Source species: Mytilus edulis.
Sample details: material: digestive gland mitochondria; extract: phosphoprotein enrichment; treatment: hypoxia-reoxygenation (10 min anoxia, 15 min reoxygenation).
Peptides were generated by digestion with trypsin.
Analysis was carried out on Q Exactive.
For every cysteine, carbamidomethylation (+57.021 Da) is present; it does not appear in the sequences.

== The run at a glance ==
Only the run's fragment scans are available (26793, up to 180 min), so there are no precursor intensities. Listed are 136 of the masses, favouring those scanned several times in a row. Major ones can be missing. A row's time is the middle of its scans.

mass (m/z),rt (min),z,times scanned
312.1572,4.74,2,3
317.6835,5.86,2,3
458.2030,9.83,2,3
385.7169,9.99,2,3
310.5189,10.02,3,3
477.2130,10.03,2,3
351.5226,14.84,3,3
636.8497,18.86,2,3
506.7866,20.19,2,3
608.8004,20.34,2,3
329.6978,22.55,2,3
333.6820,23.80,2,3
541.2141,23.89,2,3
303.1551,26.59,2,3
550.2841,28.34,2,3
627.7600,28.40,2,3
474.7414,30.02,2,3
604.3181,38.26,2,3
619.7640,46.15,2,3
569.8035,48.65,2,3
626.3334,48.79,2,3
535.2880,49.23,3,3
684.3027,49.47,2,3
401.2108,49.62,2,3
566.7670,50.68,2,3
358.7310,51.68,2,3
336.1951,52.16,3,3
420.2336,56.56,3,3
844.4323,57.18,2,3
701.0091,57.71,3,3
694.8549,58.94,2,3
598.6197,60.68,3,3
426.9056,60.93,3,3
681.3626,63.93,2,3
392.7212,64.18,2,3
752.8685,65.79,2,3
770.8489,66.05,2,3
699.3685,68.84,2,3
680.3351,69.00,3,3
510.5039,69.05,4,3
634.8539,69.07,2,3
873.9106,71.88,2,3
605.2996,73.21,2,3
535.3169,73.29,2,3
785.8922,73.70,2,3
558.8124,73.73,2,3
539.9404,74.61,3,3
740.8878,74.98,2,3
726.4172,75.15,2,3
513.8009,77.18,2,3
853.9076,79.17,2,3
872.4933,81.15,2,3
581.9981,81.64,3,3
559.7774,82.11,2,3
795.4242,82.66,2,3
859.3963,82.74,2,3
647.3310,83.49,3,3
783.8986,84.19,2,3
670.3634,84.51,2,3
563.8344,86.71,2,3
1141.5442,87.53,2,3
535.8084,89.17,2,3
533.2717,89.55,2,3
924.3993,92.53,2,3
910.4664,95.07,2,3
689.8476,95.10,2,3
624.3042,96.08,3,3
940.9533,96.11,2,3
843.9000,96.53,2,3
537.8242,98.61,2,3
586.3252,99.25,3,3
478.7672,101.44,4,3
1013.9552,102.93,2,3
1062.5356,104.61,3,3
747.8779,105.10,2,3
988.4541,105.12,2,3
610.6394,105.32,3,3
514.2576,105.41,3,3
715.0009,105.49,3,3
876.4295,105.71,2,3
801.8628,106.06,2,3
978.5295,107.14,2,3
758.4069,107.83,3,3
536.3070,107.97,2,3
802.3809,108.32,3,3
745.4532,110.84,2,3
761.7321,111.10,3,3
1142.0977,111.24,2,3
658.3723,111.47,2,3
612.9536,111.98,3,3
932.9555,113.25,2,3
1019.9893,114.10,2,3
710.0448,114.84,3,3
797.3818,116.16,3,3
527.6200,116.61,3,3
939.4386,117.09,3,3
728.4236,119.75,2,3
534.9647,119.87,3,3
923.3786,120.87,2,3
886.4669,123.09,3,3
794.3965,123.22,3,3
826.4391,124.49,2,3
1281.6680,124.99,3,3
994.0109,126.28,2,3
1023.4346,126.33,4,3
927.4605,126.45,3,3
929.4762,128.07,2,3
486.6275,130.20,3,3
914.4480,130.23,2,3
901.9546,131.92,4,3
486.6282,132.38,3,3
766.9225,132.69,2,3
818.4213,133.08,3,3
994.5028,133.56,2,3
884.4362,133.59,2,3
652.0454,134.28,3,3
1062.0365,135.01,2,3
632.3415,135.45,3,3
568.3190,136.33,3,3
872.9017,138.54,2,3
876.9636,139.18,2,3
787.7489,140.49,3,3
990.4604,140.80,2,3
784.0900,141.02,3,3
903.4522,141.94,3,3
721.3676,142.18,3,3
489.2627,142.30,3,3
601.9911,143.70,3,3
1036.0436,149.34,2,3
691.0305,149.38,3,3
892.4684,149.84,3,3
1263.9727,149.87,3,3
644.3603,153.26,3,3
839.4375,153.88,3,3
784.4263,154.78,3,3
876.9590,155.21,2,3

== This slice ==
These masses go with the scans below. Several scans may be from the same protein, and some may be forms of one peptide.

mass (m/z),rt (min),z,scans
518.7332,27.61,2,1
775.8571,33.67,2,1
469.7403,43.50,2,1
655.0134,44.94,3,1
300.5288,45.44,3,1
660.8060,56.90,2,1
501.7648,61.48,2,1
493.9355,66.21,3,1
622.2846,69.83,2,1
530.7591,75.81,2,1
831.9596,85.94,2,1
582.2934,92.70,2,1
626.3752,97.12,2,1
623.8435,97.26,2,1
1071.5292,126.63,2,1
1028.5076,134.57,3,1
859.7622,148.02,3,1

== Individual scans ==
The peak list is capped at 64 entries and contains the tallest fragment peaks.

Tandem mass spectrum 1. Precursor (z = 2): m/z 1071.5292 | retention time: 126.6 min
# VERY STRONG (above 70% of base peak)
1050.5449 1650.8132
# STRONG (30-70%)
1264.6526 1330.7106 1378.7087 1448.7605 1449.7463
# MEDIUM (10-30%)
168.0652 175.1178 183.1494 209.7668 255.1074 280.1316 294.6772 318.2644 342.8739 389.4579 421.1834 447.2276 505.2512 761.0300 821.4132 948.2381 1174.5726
Explained peaks: y1 +R (175.12), y4 +NTG (447.23), y9 (1050.54), y11 +N[Deamidated]V (1264.65), y12 +N (1378.71), y13 +A (1449.75), y15 +SN (1650.81), b3 +FIC (421.18)
Top hit: FICASNANN[Deamidated]VLTEFINTGR
Confidence in the match: 65%
Alternatives: FICASNANNVLTEFINTGR with an M+1 precursor 10%; FICASNAN[Deamidated]NVLTEFINTGR 5%; something else 20%
Deamidation and a 13C precursor both add about 1 Da.

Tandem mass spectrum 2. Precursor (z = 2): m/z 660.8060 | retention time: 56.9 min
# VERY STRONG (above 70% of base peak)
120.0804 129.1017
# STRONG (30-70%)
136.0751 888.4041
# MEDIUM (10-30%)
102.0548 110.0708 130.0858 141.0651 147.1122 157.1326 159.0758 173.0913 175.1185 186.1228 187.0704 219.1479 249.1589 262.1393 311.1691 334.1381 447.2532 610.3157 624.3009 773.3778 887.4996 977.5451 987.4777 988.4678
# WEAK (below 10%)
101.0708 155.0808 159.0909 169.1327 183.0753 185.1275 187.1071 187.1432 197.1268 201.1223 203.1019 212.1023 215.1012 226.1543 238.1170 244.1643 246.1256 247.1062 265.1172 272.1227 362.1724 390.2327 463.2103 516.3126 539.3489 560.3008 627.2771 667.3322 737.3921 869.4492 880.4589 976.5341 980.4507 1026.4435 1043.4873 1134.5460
Explained peaks: y1 +K (147.11), y2 +D (262.14), y3 +K (390.23), y4 +G (447.25), y5 +Y (610.32), y6 +Y (773.38), y7 +D (888.40), y8 +V (987.48), y9 +F (1134.55), b2 +GE (187.07), b3 +F (334.14), y1-H2O (129.10), y1-NH3 (130.09), a2 (159.08), GK internal (186.12), VD-CO internal (187.11), VD internal (215.10), FVD internal (362.17), immonium E (102.05), immonium F (120.08), immonium Y (136.08)
Top hit: GEFVDYYGKDK
Confidence in the match: 99%

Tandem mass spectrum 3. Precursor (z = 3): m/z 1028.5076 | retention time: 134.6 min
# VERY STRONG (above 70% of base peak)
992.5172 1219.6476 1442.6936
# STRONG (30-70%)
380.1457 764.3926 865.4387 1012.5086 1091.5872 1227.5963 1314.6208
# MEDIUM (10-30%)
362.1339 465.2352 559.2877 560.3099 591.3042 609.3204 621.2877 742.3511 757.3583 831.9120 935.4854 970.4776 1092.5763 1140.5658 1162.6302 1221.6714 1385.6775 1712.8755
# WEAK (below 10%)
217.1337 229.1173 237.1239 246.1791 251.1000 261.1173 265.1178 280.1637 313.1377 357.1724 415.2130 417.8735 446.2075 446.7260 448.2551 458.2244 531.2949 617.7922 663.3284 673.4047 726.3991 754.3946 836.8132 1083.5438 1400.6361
Explained peaks: y4 (448.26), y7 +TNT (764.39), y8 +T (865.44), y9 +F (1012.51), y10 +Q (1140.57), y11 +S (1227.60), y12 +S (1314.62), y13 +A (1385.68), y14 +G (1442.69), b2 +ID (229.12), b7 (726.40), b9 +DE (970.48), b10 +I (1083.54), y5-H2O (531.29), b6-H2O (609.32), PFSN internal (446.21), PFSNL internal (559.29)
Top hit: IDTPTVVDEIPFSNLGASSQFTTNTSSVR
Confidence in the match: 90%

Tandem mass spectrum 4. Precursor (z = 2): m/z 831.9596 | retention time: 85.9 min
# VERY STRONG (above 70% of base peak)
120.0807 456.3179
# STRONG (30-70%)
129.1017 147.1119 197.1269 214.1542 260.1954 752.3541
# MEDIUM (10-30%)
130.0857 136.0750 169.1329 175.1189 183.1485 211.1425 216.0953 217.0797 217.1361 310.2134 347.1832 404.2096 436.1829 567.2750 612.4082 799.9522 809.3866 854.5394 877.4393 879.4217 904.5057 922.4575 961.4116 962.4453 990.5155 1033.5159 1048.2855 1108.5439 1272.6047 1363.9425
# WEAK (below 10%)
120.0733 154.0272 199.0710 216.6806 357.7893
Explained peaks: y1 +K (147.11), y2 +L (260.20), y4 +PV (456.32), y6 +GV (612.41), y8 +IE (854.54), b6 (809.39), b7 +I (922.46), b9 +EG (1108.54), y1-H2O (129.10), y1-NH3 (130.09), b8-H2O (1033.52), PVL internal (310.21), immonium Y (136.08)
Top hit: KM[Oxidation]YEQLIEGVPVLK
Confidence in the match: 99%

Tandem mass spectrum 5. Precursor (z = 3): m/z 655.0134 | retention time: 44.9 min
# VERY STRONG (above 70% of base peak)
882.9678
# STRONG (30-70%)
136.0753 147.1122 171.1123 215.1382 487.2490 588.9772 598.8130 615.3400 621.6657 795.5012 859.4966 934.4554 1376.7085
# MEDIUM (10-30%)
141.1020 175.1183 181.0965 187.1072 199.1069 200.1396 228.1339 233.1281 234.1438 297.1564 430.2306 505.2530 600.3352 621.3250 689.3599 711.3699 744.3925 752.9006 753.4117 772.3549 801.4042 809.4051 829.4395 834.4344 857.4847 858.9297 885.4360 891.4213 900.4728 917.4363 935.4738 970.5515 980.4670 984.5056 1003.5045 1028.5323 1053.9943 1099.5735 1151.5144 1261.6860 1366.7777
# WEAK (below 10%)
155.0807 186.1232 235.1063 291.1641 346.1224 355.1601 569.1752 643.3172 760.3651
Explained peaks: y1 +K (147.11), y5 (600.34), y7 +TR (857.48), y8 +I (970.55), y10 +QY (1261.69), y11 +D (1376.71), y12^2 +K (752.90), y13^2 +Y (834.43), y14^2 +P (882.97), y14^3 (588.98), y15^3 +P (621.33), b2 +TP (199.11), y12-NH3^2 (744.39), b2-H2O (181.10), a2 (171.11), PEQ internal (355.16), immonium Y (136.08)
Top hit: TPPYKDQYITRPEQVK
Confidence in the match: 99%

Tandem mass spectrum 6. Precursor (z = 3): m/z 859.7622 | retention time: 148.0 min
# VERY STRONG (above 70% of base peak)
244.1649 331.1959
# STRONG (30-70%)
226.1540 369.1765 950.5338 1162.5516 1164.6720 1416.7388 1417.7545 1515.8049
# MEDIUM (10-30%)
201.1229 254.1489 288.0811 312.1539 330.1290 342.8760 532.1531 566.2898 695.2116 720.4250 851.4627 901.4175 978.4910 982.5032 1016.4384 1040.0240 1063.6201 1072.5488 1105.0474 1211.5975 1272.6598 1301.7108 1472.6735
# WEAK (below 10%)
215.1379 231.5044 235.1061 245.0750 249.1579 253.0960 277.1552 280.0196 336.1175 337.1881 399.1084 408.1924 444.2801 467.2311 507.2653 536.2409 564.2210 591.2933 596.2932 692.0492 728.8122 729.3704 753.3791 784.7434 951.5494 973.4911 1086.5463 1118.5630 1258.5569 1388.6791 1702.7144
Explained peaks: y2 +PK (244.16), y3 +S (331.20), y4 +I (444.28), y6 +YL (720.43), y7 +M (851.46), y8 +V (950.53), y9 +I (1063.62), y10 +T (1164.67), y11 +H (1301.71), y12 +D (1416.74), y13 +V (1515.80), y17^2 (982.50), y18^2 +D (1040.02), y21^2 +VDE (1211.60), b3 +GPV (254.15), b4 +D (369.18), y17-H2O^2 (973.49), a3 (226.15), IS internal (201.12), TI internal (215.14), DE internal (245.08), YI-CO internal (249.16), YI internal (277.16), DGD internal (288.08), PVD internal (312.15), GDY internal (336.12), MYL internal (408.19), IVMY internal (507.27)
Top hit: GPVDEDGDYIVDHTIVMYLISPK with an M+1 precursor
Confidence in the match: 99%

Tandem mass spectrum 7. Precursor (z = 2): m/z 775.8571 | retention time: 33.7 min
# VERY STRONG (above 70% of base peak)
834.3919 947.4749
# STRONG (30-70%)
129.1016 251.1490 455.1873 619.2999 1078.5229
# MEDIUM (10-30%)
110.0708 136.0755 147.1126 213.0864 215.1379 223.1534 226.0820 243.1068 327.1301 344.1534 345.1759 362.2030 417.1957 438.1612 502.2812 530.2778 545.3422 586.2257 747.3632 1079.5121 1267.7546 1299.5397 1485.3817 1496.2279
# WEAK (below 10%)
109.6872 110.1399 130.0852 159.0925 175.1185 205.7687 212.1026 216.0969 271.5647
Explained peaks: y1 +K (147.11), y3 +QS (362.20), y5 +EQ (619.30), y6 +Q (747.36), y7 +S (834.39), y8 +L (947.47), y9 +M (1078.52), y1-H2O (129.10), y1-NH3 (130.09), y3-NH3 (345.18), b2-H2O (213.09), b3-H2O (327.13), b4-H2O (455.19), b5-H2O (586.23), TN internal (216.10), NQ internal (243.11), TNQ internal (344.15)
Top hit: ETNQMLSQEQQSK
Confidence in the match: 99%

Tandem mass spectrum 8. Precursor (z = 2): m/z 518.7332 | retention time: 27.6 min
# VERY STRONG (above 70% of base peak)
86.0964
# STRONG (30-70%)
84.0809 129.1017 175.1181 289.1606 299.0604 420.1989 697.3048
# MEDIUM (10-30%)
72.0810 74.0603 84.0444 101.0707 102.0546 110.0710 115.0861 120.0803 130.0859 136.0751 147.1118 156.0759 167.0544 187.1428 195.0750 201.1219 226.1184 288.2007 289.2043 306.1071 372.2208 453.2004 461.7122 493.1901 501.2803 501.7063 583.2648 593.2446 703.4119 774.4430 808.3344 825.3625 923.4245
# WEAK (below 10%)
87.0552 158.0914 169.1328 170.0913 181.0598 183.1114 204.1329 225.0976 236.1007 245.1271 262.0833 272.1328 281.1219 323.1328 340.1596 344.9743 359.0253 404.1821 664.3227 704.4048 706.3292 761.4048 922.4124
Explained peaks: y1 +R (175.12), y3 +GG (289.16), y4 +M (420.20), y5 +Y (583.26), y6 +N (697.30), y7 +Q (825.36), y8 +P (922.41), y8^2 (461.71), b3 +NPQ (340.16), y1-NH3 (158.09), y3-NH3 (272.13), y7-NH3 (808.33), y8-NH3^2 (453.20), b2-NH3 (195.08), b3-NH3 (323.13), a1 (87.06), immonium Q-NH3 (84.04), immonium Q (101.07), immonium Y (136.08)
Top hit: NPQNYMGGR
Confidence in the match: 99%

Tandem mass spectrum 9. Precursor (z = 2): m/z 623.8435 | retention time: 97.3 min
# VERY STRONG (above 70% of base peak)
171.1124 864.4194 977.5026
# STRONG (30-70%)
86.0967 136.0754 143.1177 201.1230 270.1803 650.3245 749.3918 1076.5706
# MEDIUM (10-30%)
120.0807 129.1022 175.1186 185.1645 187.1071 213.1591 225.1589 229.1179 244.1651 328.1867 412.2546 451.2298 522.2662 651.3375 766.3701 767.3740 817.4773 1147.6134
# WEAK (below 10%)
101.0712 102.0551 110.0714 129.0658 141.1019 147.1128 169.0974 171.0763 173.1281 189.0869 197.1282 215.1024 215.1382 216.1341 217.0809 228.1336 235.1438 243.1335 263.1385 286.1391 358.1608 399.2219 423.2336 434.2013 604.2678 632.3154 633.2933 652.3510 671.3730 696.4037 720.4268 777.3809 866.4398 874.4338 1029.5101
Explained peaks: y1 +R (175.12), y3 +FE (451.23), y4 +A (522.27), y5 +Q (650.32), y6 +V (749.39), y7 +D (864.42), y8 +L (977.50), y9 +V (1076.57), y10 +A (1147.61), b2 +VA (171.11), b3 +V (270.18), y3-NH3 (434.20), y5-H2O (632.32), y5-NH3 (633.29), a2 (143.12), VL-CO internal (185.16), DV-CO internal (187.11), LD-CO internal (201.12), VL internal (213.16), DV internal (215.10), VQ internal (228.13), LD internal (229.12), VLD internal (328.19), AVLD internal (399.22), immonium L/I (86.10), immonium Q (101.07), immonium E (102.06), immonium F (120.08)
Top hit: VAVLDVQAFER
Confidence in the match: 99%

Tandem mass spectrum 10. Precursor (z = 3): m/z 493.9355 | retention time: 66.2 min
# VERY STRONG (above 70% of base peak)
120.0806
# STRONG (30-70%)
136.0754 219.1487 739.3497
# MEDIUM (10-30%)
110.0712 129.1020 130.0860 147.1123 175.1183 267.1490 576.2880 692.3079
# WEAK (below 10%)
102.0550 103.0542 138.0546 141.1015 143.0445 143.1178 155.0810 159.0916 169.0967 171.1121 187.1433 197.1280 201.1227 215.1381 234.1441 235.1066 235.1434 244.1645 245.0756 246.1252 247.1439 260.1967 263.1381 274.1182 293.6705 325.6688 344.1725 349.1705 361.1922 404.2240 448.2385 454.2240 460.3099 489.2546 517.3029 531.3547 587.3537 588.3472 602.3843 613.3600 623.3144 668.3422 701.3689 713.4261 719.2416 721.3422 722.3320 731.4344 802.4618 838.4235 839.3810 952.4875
Explained peaks: y1 +K (147.11), y2 +L (260.20), y3^2 +L (187.14), y4 +S (460.31), y5 +A (531.35), y6 +A (602.38), y7 +E (731.43), y8 +A (802.46), y1-H2O (129.10), y1-NH3 (130.09), y7-H2O (713.43), b2-CH4SO (155.08), immonium E (102.06), immonium Y (136.08)
Top hit: AM[Oxidation]KPAYAEAASLLK
Confidence in the match: 99%

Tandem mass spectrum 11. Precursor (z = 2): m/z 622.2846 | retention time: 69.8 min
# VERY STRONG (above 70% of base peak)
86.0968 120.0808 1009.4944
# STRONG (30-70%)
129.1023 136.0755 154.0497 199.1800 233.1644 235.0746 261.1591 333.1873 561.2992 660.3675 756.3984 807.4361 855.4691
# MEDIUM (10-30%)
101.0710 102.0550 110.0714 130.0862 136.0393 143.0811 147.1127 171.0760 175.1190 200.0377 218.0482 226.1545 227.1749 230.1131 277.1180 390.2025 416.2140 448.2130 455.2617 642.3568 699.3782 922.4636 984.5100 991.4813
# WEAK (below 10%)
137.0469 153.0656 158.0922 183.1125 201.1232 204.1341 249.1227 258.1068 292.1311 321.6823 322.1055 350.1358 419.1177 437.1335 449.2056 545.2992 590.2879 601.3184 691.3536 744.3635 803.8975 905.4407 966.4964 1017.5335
Explained peaks: y1 +R (175.12), y3 +SA (333.19), y4 +D (448.21), y5 +L (561.30), y6 +V (660.37), y7 +F (807.44), y8 +D (922.46), y9 +S (1009.49), b2 +SM[Oxidation] (235.07), b3 +S (322.11), b4 +D (437.13), y1-NH3 (158.09), y6-H2O (642.36), y6-H2O^2 (321.68), y8-NH3 (905.44), y9-H2O (991.48), b2-CH4SO (171.08), b3-CH4SO (258.11), p-CH4SO^2 (590.29), SDF internal (350.14), SDFV internal (449.21), immonium L/I (86.10), immonium F (120.08)
Top hit: SM[Oxidation]SDFVLDSAR
Confidence in the match: 99%

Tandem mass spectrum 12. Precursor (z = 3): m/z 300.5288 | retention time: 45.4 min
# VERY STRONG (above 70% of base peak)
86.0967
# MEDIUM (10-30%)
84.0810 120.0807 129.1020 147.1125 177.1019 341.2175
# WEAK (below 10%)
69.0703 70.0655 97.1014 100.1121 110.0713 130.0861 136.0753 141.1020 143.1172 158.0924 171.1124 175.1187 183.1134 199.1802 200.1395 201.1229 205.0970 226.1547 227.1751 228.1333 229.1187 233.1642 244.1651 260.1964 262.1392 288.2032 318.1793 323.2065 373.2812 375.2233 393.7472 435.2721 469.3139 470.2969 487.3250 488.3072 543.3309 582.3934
Explained peaks: y1 +K (147.11), y2 +P (244.17), y3 +P (341.22), y4 +K (469.31), y5 +L (582.39), y7^2 +GF (393.75), b2 +IG (171.11), b3 +F (318.18), y1-H2O (129.10), y1-NH3 (130.09), y2-H2O (226.15), y3-H2O (323.21), a2 (143.12), GF-CO internal (177.10), GF internal (205.10), immonium P (70.07), immonium K-NH3 (84.08), immonium L/I (86.10), immonium F (120.08)
Top hit: IGFLKPPK
Confidence in the match: 99%

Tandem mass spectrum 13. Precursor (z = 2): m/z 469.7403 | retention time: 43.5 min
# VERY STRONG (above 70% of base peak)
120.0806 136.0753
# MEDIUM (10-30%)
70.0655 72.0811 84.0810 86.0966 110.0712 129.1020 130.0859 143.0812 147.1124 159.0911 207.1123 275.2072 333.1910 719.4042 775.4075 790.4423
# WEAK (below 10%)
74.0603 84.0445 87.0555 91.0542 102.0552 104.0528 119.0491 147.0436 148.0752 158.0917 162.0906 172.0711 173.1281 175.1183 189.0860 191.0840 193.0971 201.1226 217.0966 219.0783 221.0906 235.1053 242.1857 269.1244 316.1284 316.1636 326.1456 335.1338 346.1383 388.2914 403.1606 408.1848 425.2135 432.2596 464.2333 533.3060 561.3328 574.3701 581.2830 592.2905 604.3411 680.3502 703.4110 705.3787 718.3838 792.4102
Explained peaks: y1 +K (147.11), y2 +W (333.19), y3 +V (432.26), y4 +T (533.31), y5 +A (604.34), y6 +N (718.38), y7 +G (775.41), b2 +YG (221.09), b3 +N (335.13), y1-H2O (129.10), y1-NH3 (130.09), y2-NH3 (316.16), a2 (193.10), immonium V (72.08), immonium T (74.06), immonium K-NH3 (84.08), immonium N (87.06), immonium Y (136.08), immonium W (159.09)
Top hit: YGNATVWK
Confidence in the match: 99%

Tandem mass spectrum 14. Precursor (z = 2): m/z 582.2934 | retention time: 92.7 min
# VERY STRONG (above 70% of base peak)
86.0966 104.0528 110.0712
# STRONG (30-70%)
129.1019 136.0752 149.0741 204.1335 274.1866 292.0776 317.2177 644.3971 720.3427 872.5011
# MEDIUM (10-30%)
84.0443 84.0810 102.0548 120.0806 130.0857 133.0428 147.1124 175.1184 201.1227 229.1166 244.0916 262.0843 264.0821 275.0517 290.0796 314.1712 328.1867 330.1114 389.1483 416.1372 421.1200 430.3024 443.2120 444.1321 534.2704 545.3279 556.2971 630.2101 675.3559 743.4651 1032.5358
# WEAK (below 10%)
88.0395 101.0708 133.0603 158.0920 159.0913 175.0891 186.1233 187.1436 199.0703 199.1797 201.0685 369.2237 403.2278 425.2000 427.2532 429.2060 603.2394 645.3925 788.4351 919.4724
Explained peaks: y1 +K (147.11), y2 +G (204.13), y3 +L (317.22), y4 +I (430.30), y5 +D (545.33), y6 +V (644.40), y7 +V (743.47), y8 +E (872.50), y9 +C (1032.54), b2 +MC (292.08), b3 +E (421.12), y1-H2O (129.10), y1-NH3 (130.09), y2-H2O (186.12), a2 (264.08), VVD internal (314.17), EVV internal (328.19), CEV internal (389.15), VVDI internal (427.25), EVVD internal (443.21), immonium E-H2O (84.04), immonium K-NH3 (84.08), immonium L/I (86.10), immonium D (88.04), immonium E (102.05), immonium M (104.05), immonium C(cam) (133.04)
Top hit: MCEVVDILGK
Confidence in the match: 99%

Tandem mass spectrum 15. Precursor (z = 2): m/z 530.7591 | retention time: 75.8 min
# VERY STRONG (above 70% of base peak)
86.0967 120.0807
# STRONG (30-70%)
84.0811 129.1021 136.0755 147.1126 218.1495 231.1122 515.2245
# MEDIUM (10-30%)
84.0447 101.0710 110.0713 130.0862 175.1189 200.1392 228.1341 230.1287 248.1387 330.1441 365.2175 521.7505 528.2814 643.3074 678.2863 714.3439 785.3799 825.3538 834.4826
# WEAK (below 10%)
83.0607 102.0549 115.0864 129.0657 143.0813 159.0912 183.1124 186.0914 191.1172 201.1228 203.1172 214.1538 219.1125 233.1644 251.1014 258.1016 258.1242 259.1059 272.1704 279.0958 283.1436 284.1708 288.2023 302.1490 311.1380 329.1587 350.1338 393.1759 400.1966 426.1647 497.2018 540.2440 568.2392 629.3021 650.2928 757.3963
Explained peaks: y1 +K (147.11), y2 +A (218.15), y3 +F (365.22), y4 +Y (528.28), y5 +D (643.31), y6 +A (714.34), y7 +A (785.38), y1-H2O (129.10), y1-NH3 (130.09), y2-H2O (200.14), y2-NH3 (201.12), b2-H2O (258.12), b2-NH3 (259.11), b3-H2O (329.16), b3-NH3 (330.14), b4-H2O (400.20), b5-H2O (515.22), b6-H2O (678.29), b7-H2O (825.35), a1 (101.07), a2 (248.14), p-H2O^2 (521.75), AA-CO internal (115.09), AA internal (143.08), FA-CO internal (191.12), FA internal (219.11), DY-CO internal (251.10), DY internal (279.10), YF-CO internal (283.14), YF internal (311.14), ADY internal (350.13), DYF internal (426.16), ADYF internal (497.20), immonium Q-NH3 (84.04), immonium K-NH3 (84.08), immonium F (120.08), immonium Y (136.08)
Top hit: QFAADYFAK
Confidence in the match: 99%

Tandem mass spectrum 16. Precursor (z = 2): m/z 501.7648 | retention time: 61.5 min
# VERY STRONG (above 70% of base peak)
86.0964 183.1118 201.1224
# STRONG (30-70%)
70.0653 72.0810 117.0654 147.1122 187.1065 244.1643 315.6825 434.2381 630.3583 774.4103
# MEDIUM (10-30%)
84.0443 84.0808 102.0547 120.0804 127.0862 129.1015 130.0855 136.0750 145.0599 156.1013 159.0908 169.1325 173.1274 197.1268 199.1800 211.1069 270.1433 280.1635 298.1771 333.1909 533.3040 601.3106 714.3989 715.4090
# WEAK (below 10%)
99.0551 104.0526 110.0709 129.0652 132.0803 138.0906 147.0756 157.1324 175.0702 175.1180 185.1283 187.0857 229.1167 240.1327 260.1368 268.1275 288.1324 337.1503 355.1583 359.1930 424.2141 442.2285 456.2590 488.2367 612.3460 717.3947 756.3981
Explained peaks: y1 +K (147.11), y2 +W (333.19), y3 +T (434.24), y4 +V (533.30), y5 +P (630.36), y5^2 (315.68), y6 +S (717.39), y7 +G (774.41), b2 +EV (229.12), y1-H2O (129.10), y1-NH3 (130.09), y5-H2O (612.35), y7-H2O (756.40), b2-H2O (211.11), b3-H2O (268.13), b4-H2O (355.16), a1 (102.05), a2 (201.12), GS-CO internal (117.07), GS internal (145.06), PV-CO internal (169.13), PV internal (197.13), TW-CO internal (260.14), PVT-H2O internal (280.16), TW internal (288.13), PVT internal (298.18), immonium P (70.07), immonium V (72.08), immonium E-H2O (84.04), immonium K-NH3 (84.08), immonium W (159.09)
Top hit: EVGSPVTWK
Confidence in the match: 99%

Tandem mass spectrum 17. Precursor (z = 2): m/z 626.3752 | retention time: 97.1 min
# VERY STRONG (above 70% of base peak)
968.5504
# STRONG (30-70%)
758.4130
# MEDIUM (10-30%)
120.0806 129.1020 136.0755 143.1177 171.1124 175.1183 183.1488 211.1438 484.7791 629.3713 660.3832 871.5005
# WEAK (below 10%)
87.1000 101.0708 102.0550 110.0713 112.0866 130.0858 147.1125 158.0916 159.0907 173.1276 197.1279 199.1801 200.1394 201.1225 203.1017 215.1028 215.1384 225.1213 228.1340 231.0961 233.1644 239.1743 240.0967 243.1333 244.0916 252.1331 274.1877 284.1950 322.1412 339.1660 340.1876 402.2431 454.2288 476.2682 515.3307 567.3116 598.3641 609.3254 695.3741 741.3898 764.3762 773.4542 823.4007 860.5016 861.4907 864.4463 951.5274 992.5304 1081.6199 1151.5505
Explained peaks: y1 +R (175.12), y2 +V (274.19), y3 +Q (402.24), y4 +I (515.33), y5 +N (629.37), y6 +E (758.41), y7 +L (871.50), y8 +P (968.55), y8^2 (484.78), y9 +I (1081.62), b2 +GI (171.11), b3 +I (284.20), y1-NH3 (158.09), y6-NH3 (741.39), y8-NH3 (951.53), y8-NH3^2 (476.27), a2 (143.12), IP-CO internal (183.15), NI-CO internal (200.14), IP internal (211.14), LE-CO internal (215.14), LE-H2O internal (225.12), NI internal (228.13), LE internal (243.13), EN internal (244.09), PLE internal (340.19), PLEN internal (454.23), PLENI internal (567.31), PLENIQ internal (695.37), immonium Q (101.07), immonium E (102.06), immonium R-NH3 (112.09)
Top hit: GIIPLENIQVR
Confidence in the match: 99%

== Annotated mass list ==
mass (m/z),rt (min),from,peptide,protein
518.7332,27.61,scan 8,NPQNYMGGR,PDIA5 (A0A8S3VMF0)
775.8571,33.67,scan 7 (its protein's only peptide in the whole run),ETNQMLSQEQQSK,Integrin alpha second immunoglobulin-like domain-containing protein (A0A8S3V8N9) (rests on one peptide)
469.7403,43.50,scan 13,YGNATVWK,Serine/threonine-protein phosphatase (A0A8S3QX18)
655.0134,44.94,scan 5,TPPYKDQYITRPEQVK,REL (A0A8S3PVQ6)
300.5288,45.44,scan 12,IGFLKPPK,"Protein FAM210B, mitochondrial (A0A8S3VPY5)"
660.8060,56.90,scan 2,GEFVDYYGKDK,SCO1 (A0A8S3REI6)
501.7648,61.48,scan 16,EVGSPVTWK,SCO1 (A0A8S3REI6)
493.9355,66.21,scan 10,AM[Oxidation]KPAYAEAASLLK,PDIA5 (A0A8S3VMF0)
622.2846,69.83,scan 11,SM[Oxidation]SDFVLDSAR,PRA1 family protein (A0A8S3S7D5)
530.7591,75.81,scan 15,QFAADYFAK,cAMP-dependent protein kinase type II regulatory subunit (A0A8S3THE1)
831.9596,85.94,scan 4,KM[Oxidation]YEQLIEGVPVLK,cAMP-dependent protein kinase type II regulatory subunit (A0A8S3THE1)
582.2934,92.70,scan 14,MCEVVDILGK,SCO1 (A0A8S3REI6)
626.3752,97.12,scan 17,GIIPLENIQVR,CYTH (A0A8S3RV55)
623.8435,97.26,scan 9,VAVLDVQAFER,cAMP-dependent protein kinase type II regulatory subunit (A0A8S3THE1)
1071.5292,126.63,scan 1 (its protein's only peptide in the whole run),FICASNANN[Deamidated]VLTEFINTGR (uncertain),Threonine synthase-like 1 (A0A8S3THS4) (rests on one peptide)
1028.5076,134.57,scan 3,IDTPTVVDEIPFSNLGASSQFTTNTSSVR,REL (A0A8S3PVQ6)
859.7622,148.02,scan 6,GPVDEDGDYIVDHTIVMYLISPK with an M+1 precursor,SCO1 (A0A8S3REI6)

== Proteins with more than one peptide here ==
- Scans 2, 6, 14 and 16: 4 peptides of SCO1 (MEDL_19602, A0A8S3REI6). These scans cover residues 107-115, 199-208 and 267-300 of its 318 residues.
- Scans 3 and 5: 2 peptides of REL (MEDL_2397, A0A8S3PVQ6). These scans cover residues 333-348 and 421-449 of its 597 residues.
- Scans 4, 9 and 15: 3 peptides of cAMP-dependent protein kinase type II regulatory subunit (MEDL_45752, A0A8S3THE1). These scans cover residues 30-38, 226-239 and 331-341 of its 372 residues.
- Scans 8 and 10: 2 peptides of PDIA5 (MEDL_67591, A0A8S3VMF0). These scans cover residues 474-482 and 554-567 of its 773 residues.